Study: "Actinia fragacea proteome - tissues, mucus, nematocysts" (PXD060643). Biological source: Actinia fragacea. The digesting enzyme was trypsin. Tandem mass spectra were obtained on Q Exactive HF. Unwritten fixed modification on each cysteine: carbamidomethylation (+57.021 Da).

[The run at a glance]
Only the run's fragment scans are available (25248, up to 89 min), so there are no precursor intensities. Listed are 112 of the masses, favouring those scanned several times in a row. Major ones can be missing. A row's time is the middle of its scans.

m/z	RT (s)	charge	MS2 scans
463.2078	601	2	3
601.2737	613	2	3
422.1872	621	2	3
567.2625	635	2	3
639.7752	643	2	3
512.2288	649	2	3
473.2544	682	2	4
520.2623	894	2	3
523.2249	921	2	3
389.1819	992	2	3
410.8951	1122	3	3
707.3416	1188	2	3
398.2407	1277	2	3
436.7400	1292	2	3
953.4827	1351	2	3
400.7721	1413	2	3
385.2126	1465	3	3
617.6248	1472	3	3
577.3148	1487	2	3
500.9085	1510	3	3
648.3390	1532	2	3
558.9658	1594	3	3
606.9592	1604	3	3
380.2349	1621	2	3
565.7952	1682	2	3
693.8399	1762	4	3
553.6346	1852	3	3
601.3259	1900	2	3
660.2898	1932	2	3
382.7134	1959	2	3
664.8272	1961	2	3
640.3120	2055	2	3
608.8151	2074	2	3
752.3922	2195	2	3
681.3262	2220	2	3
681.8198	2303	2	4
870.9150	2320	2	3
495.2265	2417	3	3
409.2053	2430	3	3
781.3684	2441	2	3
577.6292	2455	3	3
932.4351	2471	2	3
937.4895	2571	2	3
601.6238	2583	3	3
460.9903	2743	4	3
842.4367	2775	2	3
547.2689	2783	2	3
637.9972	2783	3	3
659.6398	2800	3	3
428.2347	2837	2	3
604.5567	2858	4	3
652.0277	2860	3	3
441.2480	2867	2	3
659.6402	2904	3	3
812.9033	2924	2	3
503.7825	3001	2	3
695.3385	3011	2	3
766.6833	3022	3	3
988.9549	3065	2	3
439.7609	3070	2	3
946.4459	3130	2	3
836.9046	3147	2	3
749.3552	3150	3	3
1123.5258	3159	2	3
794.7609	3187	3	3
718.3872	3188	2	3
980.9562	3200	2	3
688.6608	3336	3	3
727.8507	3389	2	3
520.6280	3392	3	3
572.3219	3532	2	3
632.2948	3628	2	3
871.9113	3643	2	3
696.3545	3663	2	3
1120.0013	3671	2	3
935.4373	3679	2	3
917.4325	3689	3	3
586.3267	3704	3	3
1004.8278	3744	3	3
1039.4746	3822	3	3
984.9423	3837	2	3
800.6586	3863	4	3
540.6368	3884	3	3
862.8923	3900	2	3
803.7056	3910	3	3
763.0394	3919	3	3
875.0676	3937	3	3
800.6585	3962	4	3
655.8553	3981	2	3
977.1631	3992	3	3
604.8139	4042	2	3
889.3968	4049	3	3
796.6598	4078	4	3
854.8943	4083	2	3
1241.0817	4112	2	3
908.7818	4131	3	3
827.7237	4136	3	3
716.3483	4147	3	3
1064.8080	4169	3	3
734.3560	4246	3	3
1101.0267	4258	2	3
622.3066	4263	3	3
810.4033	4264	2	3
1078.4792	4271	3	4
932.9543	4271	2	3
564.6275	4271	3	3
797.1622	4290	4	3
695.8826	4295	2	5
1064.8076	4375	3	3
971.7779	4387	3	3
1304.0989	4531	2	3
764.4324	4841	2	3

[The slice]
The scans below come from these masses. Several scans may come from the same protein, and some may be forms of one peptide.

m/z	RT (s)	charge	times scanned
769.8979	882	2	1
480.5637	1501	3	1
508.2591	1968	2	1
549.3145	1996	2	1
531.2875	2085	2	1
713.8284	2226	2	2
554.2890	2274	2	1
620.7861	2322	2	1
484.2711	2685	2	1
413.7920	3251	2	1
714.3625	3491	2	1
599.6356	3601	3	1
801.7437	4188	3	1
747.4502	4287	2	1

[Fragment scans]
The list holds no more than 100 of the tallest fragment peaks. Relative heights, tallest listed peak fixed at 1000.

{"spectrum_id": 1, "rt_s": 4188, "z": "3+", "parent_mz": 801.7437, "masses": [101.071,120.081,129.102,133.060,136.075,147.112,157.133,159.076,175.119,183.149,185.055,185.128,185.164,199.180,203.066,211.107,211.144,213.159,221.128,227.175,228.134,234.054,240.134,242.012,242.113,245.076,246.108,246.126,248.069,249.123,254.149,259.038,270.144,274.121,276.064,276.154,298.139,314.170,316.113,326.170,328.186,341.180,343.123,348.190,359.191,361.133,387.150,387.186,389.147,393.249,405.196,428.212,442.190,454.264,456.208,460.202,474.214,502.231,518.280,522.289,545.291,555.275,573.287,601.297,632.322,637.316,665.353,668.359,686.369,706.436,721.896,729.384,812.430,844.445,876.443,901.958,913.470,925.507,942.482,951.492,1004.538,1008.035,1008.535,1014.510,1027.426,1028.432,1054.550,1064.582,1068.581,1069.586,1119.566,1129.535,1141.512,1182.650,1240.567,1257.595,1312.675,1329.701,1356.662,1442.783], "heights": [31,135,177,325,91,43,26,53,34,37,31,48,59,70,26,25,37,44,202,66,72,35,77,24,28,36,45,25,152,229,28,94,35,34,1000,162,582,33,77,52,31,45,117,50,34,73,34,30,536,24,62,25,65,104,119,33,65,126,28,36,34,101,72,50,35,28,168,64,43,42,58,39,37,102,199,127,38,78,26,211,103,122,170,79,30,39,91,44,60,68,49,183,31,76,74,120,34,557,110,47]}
Fragment matches: nothing assigned
First choice: no reliable match

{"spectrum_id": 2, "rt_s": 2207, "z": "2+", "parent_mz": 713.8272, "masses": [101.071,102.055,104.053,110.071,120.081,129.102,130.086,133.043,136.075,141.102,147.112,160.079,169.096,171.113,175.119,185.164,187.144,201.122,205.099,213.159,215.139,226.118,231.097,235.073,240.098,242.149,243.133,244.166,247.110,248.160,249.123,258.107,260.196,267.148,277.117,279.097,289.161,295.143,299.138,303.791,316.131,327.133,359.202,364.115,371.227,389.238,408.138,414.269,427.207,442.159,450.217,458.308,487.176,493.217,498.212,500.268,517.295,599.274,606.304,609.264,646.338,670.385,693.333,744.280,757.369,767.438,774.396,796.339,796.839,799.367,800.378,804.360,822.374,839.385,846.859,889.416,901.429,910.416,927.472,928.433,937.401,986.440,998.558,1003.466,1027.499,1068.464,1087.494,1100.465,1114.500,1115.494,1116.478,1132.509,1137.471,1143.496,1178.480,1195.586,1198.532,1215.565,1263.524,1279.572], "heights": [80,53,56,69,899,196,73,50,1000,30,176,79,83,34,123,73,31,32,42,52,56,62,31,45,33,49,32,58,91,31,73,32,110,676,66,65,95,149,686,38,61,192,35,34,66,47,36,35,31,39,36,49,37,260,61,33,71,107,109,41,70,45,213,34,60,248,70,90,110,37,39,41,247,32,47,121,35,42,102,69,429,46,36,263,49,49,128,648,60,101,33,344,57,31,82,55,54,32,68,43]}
Fragment matches:
ion	m/z
imm(Q)	101.071
imm(E)	102.055
imm(F)	120.081
y1-H2O	129.102
y1-NH3	130.086
y1	147.112
y2	260.196
a2	267.148
b2	295.143
y3-H2O	371.227
y3	389.238
internal-ENDQ	487.176
y4-NH3	500.268
y4	517.295
y5	646.338
y6-NH3	757.369
y6	774.396
y7	889.416
y8-NH3	986.440
y8	1003.466
y9-H2O	1114.500
y9	1132.509
y10	1279.572
First choice: FFENDQEQELK (0.99)
Source protein: 26S proteasome non-ATPase regulatory subunit 12-like (LOC116295039, A0A6P8HTP9, Actinia tenebrosa)
Likely interfering peptide: YYYDESIGTCR, charge 2, m/z 713.80; its peaks: y1 175.119, b2 327.133, y4 493.217, y5 606.304, y6 693.333, y7 822.374, y8 937.401, y9 1100.465, y10 1263.524

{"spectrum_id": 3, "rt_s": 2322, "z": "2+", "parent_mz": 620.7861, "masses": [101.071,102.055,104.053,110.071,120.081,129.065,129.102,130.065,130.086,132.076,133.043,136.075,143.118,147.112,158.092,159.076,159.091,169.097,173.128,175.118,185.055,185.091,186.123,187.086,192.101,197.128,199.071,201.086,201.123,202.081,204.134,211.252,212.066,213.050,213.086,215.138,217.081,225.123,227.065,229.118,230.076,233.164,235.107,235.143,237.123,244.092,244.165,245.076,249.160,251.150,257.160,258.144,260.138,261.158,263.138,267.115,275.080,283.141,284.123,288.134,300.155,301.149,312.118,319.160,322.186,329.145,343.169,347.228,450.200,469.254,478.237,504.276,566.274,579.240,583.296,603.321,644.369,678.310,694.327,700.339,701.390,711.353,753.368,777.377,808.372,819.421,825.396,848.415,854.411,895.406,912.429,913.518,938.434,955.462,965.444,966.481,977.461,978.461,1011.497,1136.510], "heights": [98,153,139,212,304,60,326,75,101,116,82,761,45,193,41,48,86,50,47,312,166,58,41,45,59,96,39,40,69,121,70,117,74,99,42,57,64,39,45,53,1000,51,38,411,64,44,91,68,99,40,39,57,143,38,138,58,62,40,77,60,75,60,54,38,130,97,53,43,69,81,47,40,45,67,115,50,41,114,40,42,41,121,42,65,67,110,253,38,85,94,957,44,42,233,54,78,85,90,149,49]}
Fragment matches:
ion	m/z
imm(Q)	101.071
imm(F)	120.081
y1-NH3	158.092
y1	175.118
a2	202.081
b2-H2O	212.066
b2-NH3	213.050
b2	230.076
a3	301.149
b3-NH3	312.118
y2	322.186
b3	329.145
y3	469.254
y4-NH3	566.274
y4	583.296
y5-NH3	694.327
y5	711.353
y6-NH3	808.372
y6	825.396
y7-NH3	895.406
y7	912.429
y8	1011.497
First choice: DNVSNQNFFR (0.99)
Source protein: General vesicular transport factor p115-like (LOC116292308, A0A6P8HRX1, Actinia tenebrosa)

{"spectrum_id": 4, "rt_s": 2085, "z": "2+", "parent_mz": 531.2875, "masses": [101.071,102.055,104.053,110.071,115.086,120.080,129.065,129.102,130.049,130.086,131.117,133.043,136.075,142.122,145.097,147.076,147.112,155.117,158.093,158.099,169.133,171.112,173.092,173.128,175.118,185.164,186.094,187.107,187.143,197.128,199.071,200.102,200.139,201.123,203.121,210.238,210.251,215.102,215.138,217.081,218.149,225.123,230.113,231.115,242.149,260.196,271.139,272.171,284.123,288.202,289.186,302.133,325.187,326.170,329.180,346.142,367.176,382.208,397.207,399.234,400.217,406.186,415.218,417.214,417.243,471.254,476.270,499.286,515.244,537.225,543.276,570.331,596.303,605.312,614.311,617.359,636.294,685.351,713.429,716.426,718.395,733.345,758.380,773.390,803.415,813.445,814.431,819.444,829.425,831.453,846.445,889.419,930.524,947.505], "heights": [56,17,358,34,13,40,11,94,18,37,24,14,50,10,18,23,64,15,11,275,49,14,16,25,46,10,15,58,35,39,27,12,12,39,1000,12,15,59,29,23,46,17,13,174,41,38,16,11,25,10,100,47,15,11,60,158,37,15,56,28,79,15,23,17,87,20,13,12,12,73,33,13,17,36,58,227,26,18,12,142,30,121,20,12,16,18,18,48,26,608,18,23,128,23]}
Fragment matches:
ion	m/z
imm(Q)	101.071
imm(M)	104.053
y1-H2O	129.102
y1-NH3	130.086
y1	147.112
internal-VS	187.107
internal-QA	200.102
y2-H2O	200.139
y2-NH3	201.123
a2	203.121
internal-VD	215.102
y2	218.149
b2	231.115
internal-LQ	242.149
internal-QAA	271.139
internal-DVS-H2O	284.123
y3	289.186
internal-DVS	302.133
internal-SLQ	329.180
b3	346.142
y4-H2O	399.234
y4-NH3	400.217
internal-DVSL	415.218
y4	417.243
y6	617.359
y7	716.426
b7	773.390
y8-H2O	813.445
y8-NH3	814.431
y8	831.453
y9	930.524
First choice: MVDVSLQAAK (0.99)
Source protein: Pyruvate dehydrogenase E1 component subunit beta (LOC116303270, A0A6P8IP33, Actinia tenebrosa)

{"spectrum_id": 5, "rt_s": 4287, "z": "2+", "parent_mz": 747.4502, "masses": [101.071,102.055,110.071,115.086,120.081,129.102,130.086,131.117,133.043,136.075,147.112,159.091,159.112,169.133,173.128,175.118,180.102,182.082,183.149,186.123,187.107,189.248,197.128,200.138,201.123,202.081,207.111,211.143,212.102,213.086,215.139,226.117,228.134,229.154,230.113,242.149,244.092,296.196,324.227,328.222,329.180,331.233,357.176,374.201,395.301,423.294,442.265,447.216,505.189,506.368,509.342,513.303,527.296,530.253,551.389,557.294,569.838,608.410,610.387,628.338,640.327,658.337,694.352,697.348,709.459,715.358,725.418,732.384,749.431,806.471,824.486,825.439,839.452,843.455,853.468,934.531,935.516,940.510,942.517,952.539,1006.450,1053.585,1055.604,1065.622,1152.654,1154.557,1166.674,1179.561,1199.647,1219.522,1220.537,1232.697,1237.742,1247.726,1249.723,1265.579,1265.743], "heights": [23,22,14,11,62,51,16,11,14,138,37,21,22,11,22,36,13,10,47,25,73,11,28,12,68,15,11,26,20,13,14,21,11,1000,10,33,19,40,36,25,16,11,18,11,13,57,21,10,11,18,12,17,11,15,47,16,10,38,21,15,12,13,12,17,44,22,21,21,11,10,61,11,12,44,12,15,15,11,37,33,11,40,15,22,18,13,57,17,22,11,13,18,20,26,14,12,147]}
Fragment matches:
ion	m/z
imm(Q)	101.071
internal-VP-CO	169.133
a2	173.128
internal-GK	186.123
internal-VP	197.128
b2	201.123
y2-H2O	211.143
y2	229.154
internal-LQ	242.149
internal-QD	244.092
b3-H2O	296.196
internal-PIL	324.227
y3	328.222
internal-SLQ	329.180
internal-LQD	357.176
y4-H2O	423.294
b4	442.265
b10^2+	527.296
b5	557.294
b6-H2O	640.327
b6	658.337
b7-H2O	697.348
b7	715.358
b8-H2O	825.439
b8	843.455
b9	940.510
b10	1053.585
b11	1166.674
a12	1237.742
b12-H2O	1247.726
b12	1265.743
First choice: LSLQDTGKPILVPL (0.99)
Source protein: Prefoldin subunit 5-like isoform X1 (LOC116289090, A0A6P8HGW3, Actinia tenebrosa)

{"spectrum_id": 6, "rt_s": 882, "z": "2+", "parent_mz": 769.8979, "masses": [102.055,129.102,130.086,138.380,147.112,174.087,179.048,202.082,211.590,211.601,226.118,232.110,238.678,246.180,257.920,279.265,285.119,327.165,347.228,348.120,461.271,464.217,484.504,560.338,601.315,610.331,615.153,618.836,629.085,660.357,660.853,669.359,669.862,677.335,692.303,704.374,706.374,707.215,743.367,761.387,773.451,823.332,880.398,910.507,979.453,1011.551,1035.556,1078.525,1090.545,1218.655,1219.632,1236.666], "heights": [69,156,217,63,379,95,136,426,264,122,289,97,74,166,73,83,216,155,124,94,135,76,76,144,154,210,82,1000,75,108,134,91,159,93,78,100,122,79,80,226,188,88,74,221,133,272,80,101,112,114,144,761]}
Fragment matches:
ion	m/z
y1-H2O	129.102
y1-NH3	130.086
y1	147.112
a2	174.087
b2	202.082
internal-PQ	226.118
y2	246.180
b3-H2O	285.119
internal-TPQ	327.165
y3	347.228
y4	461.271
y5	560.338
y11^2+	618.836
y12-H2O^2+	660.357
y12-NH3^2+	660.853
y12^2+	669.359
internal-PQTHNV	677.335
precursor-NH3^2+	761.387
y7	773.451
y8	910.507
b9	979.453
y9	1011.551
b10	1078.525
y11-H2O	1218.655
y11-NH3	1219.632
y11	1236.666
First choice: NSTPQTHNVVNTVK (0.99)
Source protein: Pyruvate dehydrogenase E1 component subunit beta (LOC116303270, A0A6P8IP33, Actinia tenebrosa)

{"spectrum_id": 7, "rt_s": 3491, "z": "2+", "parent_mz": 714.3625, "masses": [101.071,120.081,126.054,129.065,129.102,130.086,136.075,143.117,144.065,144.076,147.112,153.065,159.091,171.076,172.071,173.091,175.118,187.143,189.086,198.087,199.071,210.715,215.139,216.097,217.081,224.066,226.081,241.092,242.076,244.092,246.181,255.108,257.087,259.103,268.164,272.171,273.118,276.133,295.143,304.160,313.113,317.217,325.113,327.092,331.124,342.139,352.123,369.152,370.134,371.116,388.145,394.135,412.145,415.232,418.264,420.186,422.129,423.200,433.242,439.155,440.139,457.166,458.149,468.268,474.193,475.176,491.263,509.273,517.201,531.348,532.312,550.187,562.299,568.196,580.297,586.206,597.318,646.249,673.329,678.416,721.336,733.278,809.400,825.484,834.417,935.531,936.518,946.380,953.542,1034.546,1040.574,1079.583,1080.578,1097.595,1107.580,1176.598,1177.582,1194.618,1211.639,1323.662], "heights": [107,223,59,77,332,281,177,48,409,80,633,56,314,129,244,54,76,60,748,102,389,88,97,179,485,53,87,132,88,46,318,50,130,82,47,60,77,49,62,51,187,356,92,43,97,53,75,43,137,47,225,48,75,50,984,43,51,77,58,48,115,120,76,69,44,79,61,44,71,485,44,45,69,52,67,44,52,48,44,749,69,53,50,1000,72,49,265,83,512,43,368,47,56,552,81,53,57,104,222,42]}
Fragment matches:
ion	m/z
imm(Q)	101.071
imm(F)	120.081
y1-H2O	129.102
y1-NH3	130.086
internal-NG-CO	144.076
y1	147.112
internal-NG	172.071
internal-TA	173.091
internal-IT-CO	187.143
a2	189.086
internal-TN-H2O	198.087
b2-H2O	199.071
internal-IT	215.139
internal-TN	216.097
b2	217.081
internal-NGS-H2O	241.092
y2	246.181
internal-TNG-H2O	255.108
internal-NGS	259.103
internal-TNG	273.118
internal-QF	276.133
internal-FF	295.143
b3-H2O	313.113
y3	317.217
b3	331.124
b4-H2O	370.134
b4-NH3	371.116
b4	388.145
y4	418.264
internal-GSQF	420.186
internal-QFF	423.200
internal-FITA	433.242
b5-H2O	457.166
b5-NH3	458.149
y8-H2O^2+	468.268
b5	475.176
internal-FFIT	509.273
y5	531.348
b6-NH3	586.206
y11-H2O^2+	597.318
y6	678.416
b7-NH3	733.278
y7	825.484
y8-H2O	935.531
y8-NH3	936.518
y8	953.542
y9	1040.574
y10-H2O	1079.583
y10-NH3	1080.578
y10	1097.595
y11-NH3	1194.618
y11	1211.639
First choice: DTNGSQFFITAVK (0.99)
Source protein: Peptidyl-prolyl cis-trans isomerase (LOC116286995, A0A6P8H1B5, Actinia tenebrosa)

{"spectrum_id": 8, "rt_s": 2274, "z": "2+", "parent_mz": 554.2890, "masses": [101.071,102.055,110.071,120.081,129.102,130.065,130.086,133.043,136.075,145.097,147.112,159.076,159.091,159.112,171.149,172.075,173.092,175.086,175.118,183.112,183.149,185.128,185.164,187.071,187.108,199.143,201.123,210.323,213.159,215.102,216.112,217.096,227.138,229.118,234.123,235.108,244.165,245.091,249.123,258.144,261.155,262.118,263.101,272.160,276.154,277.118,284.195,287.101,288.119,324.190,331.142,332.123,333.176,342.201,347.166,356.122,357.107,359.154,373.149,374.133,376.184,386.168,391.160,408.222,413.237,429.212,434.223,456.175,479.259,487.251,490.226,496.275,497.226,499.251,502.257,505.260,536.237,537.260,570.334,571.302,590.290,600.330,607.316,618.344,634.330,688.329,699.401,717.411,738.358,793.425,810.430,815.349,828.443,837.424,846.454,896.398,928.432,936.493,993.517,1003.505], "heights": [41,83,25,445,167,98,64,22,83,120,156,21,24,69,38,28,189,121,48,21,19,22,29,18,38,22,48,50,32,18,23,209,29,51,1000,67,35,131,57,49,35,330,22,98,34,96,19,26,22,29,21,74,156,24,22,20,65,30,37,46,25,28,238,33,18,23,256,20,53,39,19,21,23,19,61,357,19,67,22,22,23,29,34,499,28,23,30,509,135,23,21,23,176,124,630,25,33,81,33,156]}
Fragment matches:
ion	m/z
imm(E)	102.055
imm(F)	120.081
y1-H2O	129.102
y1-NH3	130.086
internal-AT-CO	145.097
y1	147.112
internal-TG	159.076
internal-AT	173.092
internal-LA	185.128
internal-VL-CO	185.164
internal-GE	187.071
internal-EV-CO	201.123
internal-VL	213.159
internal-EV	229.118
a2	234.123
b2-NH3	245.091
internal-FE-CO	249.123
y2-H2O	258.144
b2	262.118
y2	276.154
internal-FE	277.118
internal-VLA	284.195
internal-TGE	288.119
internal-EVL-H2O	324.190
y3	333.176
internal-EVL	342.201
internal-ATGE	359.154
b3-H2O	373.149
b3-NH3	374.133
internal-FEV	376.184
b3	391.160
internal-EVLA	413.237
y4	434.223
y5-H2O	487.251
b4	490.226
y5	505.260
y6-H2O	600.330
y6	618.344
y7-H2O	699.401
y7	717.411
y8-H2O	828.443
y8	846.454
y9	993.517
First choice: NFEVLATGEK (0.99)
Source protein: Peptidyl-prolyl cis-trans isomerase (LOC116286995, A0A6P8H1B5, Actinia tenebrosa)

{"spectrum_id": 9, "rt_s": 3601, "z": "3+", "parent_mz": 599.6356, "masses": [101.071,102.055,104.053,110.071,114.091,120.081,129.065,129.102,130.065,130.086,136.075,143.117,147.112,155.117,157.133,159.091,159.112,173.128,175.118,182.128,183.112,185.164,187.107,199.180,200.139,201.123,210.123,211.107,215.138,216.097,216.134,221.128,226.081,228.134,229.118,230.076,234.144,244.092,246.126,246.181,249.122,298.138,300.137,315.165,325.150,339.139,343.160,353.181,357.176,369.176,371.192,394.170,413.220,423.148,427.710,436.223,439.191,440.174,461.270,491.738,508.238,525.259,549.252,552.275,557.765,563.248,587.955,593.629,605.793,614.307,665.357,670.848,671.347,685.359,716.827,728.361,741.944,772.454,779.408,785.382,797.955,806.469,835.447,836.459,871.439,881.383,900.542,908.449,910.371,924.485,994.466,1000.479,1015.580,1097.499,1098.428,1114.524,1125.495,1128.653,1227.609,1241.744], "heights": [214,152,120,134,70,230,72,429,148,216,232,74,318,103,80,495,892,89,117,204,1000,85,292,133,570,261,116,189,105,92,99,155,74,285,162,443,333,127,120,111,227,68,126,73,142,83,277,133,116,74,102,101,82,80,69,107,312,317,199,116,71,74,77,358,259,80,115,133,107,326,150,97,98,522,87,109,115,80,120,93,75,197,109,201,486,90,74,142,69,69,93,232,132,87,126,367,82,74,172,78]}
Fragment matches:
ion	m/z
a1	101.071
imm(E)	102.055
imm(H)	110.071
y1-H2O	129.102
y1-NH3	130.086
y1	147.112
imm(W)	159.091
internal-LS-CO	173.128
internal-LS-H2O	183.112
a2	200.139
internal-LS	201.123
b2-H2O	210.123
b2-NH3	211.107
internal-NE-CO	216.097
y2-H2O	216.134
internal-NE-H2O	226.081
b2	228.134
internal-DI	229.118
internal-ND	230.076
y2	234.144
internal-NE	244.092
internal-NLS	315.165
b3-NH3	325.150
internal-SHN	339.139
internal-NDI	343.160
internal-LNE	357.176
y7-NH3^2+	427.710
y7^2+	436.223
b4-H2O	439.191
b4-NH3	440.174
y4	461.270
y8-H2O^2+	491.738
y9-NH3^2+	549.252
b5-H2O	552.275
y9^2+	557.765
precursor-H2O^3+	593.629
y10-NH3^2+	605.793
y10^2+	614.307
b6-H2O	665.357
y11^2+	670.848
y11^2+ isotope	671.347
y6	685.359
b12-H2O^2+	716.827
y12^2+	728.361
b7-H2O	779.408
y13^2+	785.382
y7	871.439
b8-H2O	908.449
y8	1000.479
y9-NH3	1097.499
y9	1114.524
y10	1227.609
First choice: QVNDILNEWSHNLSK (0.99)
Source protein: 26S proteasome non-ATPase regulatory subunit 12-like (LOC116295039, A0A6P8HTP9, Actinia tenebrosa)

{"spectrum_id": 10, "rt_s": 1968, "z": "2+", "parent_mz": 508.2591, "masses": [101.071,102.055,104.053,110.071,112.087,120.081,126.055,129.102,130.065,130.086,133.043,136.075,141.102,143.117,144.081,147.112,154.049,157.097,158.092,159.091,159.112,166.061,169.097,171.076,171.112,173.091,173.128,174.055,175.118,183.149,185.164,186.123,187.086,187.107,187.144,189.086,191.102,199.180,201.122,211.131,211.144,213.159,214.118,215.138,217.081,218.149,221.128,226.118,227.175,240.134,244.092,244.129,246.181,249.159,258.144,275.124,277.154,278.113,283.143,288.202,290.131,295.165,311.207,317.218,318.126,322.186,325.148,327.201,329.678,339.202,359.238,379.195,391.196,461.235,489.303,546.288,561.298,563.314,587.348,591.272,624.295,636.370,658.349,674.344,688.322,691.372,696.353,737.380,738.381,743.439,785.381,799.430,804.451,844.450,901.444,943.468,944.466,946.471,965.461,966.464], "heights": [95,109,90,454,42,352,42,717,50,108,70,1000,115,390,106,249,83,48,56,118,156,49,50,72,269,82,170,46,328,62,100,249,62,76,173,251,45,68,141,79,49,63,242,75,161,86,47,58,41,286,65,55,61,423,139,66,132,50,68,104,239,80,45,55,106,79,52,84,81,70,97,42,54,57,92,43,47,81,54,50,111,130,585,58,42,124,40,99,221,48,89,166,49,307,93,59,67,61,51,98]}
Fragment matches:
ion	m/z
imm(E)	102.055
imm(F)	120.081
y1-H2O	129.102
y1-NH3	130.086
imm(Y)	136.075
y1	147.112
a2	189.086
b2	217.081
internal-TAA-H2O	226.118
internal-TAA	244.129
y2	246.181
y3	317.218
internal-FTAA	391.196
y5	489.303
y6	636.370
y7	799.430
First choice: SEYFTAAVK (0.99)
Source protein: General vesicular transport factor p115-like (LOC116292308, A0A6P8HRX1, Actinia tenebrosa)

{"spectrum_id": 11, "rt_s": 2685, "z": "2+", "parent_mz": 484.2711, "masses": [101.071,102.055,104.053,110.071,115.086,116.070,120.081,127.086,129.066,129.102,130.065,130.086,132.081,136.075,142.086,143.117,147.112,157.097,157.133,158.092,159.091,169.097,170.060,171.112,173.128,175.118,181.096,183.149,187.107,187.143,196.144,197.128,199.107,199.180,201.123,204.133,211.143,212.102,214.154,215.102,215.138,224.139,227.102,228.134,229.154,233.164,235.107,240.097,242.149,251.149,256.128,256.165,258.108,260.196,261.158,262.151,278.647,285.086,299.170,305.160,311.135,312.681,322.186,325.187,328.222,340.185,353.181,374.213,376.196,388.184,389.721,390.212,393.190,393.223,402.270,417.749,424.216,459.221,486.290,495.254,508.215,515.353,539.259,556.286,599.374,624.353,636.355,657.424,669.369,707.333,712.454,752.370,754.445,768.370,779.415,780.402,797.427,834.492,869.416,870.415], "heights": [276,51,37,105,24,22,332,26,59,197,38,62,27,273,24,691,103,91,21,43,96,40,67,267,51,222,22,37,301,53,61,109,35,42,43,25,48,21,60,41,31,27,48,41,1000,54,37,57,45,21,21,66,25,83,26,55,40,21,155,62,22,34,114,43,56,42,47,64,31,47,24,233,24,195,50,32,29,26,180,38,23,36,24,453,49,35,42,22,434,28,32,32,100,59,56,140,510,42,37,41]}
Fragment matches:
ion	m/z
imm(Q)	101.071
imm(F)	120.081
imm(Y)	136.075
a2	143.117
y1-NH3	158.092
b2	171.112
y1	175.118
internal-QL-CO	214.154
internal-VQ	228.134
internal-YA	235.107
internal-QL	242.149
y4^2+	278.647
b3	299.170
y2-NH3	305.160
y2	322.186
y3-NH3	376.196
y3	393.223
y4-NH3	539.259
y4	556.286
y5	669.369
y6-NH3	780.402
y6	797.427
First choice: AVQLYAFR (0.99)
Source protein: long-chain-fatty-acid--CoA ligase (LOC116300300, A0A6P8IC32, Actinia tenebrosa)

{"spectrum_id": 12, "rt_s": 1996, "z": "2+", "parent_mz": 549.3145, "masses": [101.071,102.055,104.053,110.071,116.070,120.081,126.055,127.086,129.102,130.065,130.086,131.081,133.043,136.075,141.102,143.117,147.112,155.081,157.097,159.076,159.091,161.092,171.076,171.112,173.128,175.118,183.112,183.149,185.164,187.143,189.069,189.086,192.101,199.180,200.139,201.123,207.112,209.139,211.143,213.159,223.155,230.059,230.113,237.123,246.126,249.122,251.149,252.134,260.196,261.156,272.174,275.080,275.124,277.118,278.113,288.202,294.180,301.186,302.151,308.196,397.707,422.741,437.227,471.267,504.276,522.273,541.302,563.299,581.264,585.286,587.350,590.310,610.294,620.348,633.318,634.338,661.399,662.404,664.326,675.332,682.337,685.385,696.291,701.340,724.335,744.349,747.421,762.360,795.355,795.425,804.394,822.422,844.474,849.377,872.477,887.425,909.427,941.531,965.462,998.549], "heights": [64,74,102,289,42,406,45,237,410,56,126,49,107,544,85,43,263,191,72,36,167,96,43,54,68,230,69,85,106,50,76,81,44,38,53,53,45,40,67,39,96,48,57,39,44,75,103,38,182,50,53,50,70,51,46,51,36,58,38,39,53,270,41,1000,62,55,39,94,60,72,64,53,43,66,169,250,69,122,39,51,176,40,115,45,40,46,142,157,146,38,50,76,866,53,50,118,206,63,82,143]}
Fragment matches:
ion	m/z
imm(E)	102.055
a2	129.102
y1-NH3	130.086
y1	147.112
b2	157.097
internal-GPP	252.134
y2	260.196
internal-PPI	308.196
y8^2+	422.741
y9^2+	471.267
y5	563.299
internal-PIASSE	585.286
y6	634.338
y7	747.421
y8	844.474
y9	941.531
y10	998.549
First choice: VGPPIASSEIK (0.99)
Source protein: long-chain-fatty-acid--CoA ligase (LOC116300300, A0A6P8IC32, Actinia tenebrosa)

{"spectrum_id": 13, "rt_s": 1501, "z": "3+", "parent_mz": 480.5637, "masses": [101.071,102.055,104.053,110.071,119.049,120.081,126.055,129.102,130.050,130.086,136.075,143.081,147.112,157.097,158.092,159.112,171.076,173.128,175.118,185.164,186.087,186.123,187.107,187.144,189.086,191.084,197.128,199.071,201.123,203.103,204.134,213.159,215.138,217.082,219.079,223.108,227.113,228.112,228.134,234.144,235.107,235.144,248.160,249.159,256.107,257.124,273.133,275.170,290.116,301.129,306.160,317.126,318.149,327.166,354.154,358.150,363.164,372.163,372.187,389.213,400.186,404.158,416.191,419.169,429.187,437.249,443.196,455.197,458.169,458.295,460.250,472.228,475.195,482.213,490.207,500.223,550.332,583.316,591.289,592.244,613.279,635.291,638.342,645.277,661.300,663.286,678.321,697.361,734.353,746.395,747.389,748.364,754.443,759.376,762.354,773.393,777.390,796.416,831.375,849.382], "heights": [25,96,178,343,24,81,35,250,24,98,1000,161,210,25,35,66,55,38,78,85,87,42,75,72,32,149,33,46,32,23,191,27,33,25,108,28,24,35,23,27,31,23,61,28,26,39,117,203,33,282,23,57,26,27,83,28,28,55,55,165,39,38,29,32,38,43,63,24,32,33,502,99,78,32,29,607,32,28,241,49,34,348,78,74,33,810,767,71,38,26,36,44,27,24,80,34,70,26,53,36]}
Fragment matches:
ion	m/z
imm(M)	104.053
imm(H)	110.071
y1-H2O	129.102
y1-NH3	130.086
imm(Y)	136.075
internal-AA	143.081
y1	147.112
internal-AN-CO	158.092
internal-AN	186.087
y2-H2O	186.123
y2-NH3	187.107
internal-SM-CO	191.084
y2	204.134
internal-SM	219.079
internal-YA	235.107
internal-ANA	257.124
a2	273.133
y3	275.170
internal-SMA	290.116
b2	301.129
internal-MAN	317.126
internal-VSM	318.149
b3-H2O	354.154
internal-YAAG	363.164
b3	372.163
y4-NH3	372.187
y4	389.213
internal-SMAN	404.158
b8-H2O^2+	416.191
y5	460.250
a5	472.228
b5-H2O	482.213
b5	500.223
y6	591.289
a6	635.291
b6-H2O	645.277
y7-NH3	661.300
b6	663.286
y7	678.321
y8-H2O	759.376
b7	762.354
y8	777.390
b8-H2O	831.375
b8	849.382
First choice: HYAAGYVSMANAGK (0.99)
Source protein: Peptidyl-prolyl cis-trans isomerase (LOC116286995, A0A6P8H1B5, Actinia tenebrosa)

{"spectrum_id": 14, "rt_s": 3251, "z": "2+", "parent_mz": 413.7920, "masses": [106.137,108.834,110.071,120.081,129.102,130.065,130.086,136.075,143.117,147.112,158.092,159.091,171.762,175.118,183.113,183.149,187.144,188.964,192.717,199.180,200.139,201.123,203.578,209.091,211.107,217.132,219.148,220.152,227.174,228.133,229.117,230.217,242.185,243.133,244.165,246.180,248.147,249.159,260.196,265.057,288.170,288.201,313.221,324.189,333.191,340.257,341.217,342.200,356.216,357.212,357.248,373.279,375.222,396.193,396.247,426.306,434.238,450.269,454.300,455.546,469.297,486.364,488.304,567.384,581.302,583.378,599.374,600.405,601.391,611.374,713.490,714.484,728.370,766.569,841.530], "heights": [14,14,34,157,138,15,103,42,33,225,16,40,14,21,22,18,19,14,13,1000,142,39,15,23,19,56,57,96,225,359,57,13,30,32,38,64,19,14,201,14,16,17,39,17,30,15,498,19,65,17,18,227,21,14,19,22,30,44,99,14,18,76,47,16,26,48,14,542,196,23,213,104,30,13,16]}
Fragment matches:
ion	m/z
y1-H2O	129.102
y1-NH3	130.086
y1	147.112
a2	199.180
internal-LN-CO	200.139
b2	227.174
internal-LN	228.133
y2-H2O	242.185
y2	260.196
a3	313.221
b3-NH3	324.189
internal-LLL	340.257
b3	341.217
y6^2+	357.248
y3	373.279
a4	426.306
b4	454.300
y4	486.364
b5	567.384
y5-NH3	583.378
y5	600.405
y6	713.490
First choice: ILNLLLK (0.50) / ILNLILK (0.50)
I/L variants: identical fragment masses.
Source protein: Uncharacterized protein LOC116302909 (LOC116302909, A0A6P8IMV2, Actinia tenebrosa)

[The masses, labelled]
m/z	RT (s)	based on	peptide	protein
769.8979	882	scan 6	NSTPQTHNVVNTVK	Pyruvate dehydrogenase E1 component subunit beta (A0A6P8IP33)
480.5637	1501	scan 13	HYAAGYVSMANAGK	Peptidyl-prolyl cis-trans isomerase (A0A6P8H1B5)
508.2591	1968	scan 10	SEYFTAAVK	General vesicular transport factor p115-like (A0A6P8HRX1)
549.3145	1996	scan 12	VGPPIASSEIK	long-chain-fatty-acid--CoA ligase (A0A6P8IC32)
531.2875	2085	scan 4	MVDVSLQAAK	Pyruvate dehydrogenase E1 component subunit beta (A0A6P8IP33)
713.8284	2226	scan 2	FFENDQEQELK	26S proteasome non-ATPase regulatory subunit 12-like (A0A6P8HTP9)
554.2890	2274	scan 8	NFEVLATGEK	Peptidyl-prolyl cis-trans isomerase (A0A6P8H1B5)
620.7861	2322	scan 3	DNVSNQNFFR	General vesicular transport factor p115-like (A0A6P8HRX1)
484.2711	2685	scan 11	AVQLYAFR	long-chain-fatty-acid--CoA ligase (A0A6P8IC32)
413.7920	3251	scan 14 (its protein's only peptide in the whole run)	ILNLLLK (I or L uncertain)	Uncharacterized protein LOC116302909 (A0A6P8IMV2) (rests on one peptide)
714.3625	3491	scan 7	DTNGSQFFITAVK	Peptidyl-prolyl cis-trans isomerase (A0A6P8H1B5)
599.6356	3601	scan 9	QVNDILNEWSHNLSK	26S proteasome non-ATPase regulatory subunit 12-like (A0A6P8HTP9)
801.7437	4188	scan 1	unassigned	-
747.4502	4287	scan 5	LSLQDTGKPILVPL	Prefoldin subunit 5-like isoform X1 (A0A6P8HGW3)

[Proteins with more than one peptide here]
- Scans 2 and 9: 2 peptides of 26S proteasome non-ATPase regulatory subunit 12-like (LOC116295039, A0A6P8HTP9, Actinia tenebrosa). These scans cover residues 221-231 and 425-439 of its 463 residues.
- Scans 3 and 10: 2 peptides of General vesicular transport factor p115-like (LOC116292308, A0A6P8HRX1, Actinia tenebrosa). These scans cover residues 250-259 and 598-606 of its 1146 residues.
- Scans 4 and 6: 2 peptides of Pyruvate dehydrogenase E1 component subunit beta (LOC116303270, A0A6P8IP33, Actinia tenebrosa). These scans cover residues 250-259 and 346-359 of its 365 residues.
- Scans 7, 8 and 13: 3 peptides of Peptidyl-prolyl cis-trans isomerase (LOC116286995, A0A6P8H1B5, Actinia tenebrosa). These scans cover residues 81-90 and 138-164 of its 221 residues.
- Scans 11 and 12: 2 peptides of long-chain-fatty-acid--CoA ligase (LOC116300300, A0A6P8IC32, Actinia tenebrosa). These scans cover residues 84-91 and 487-497 of its 709 residues.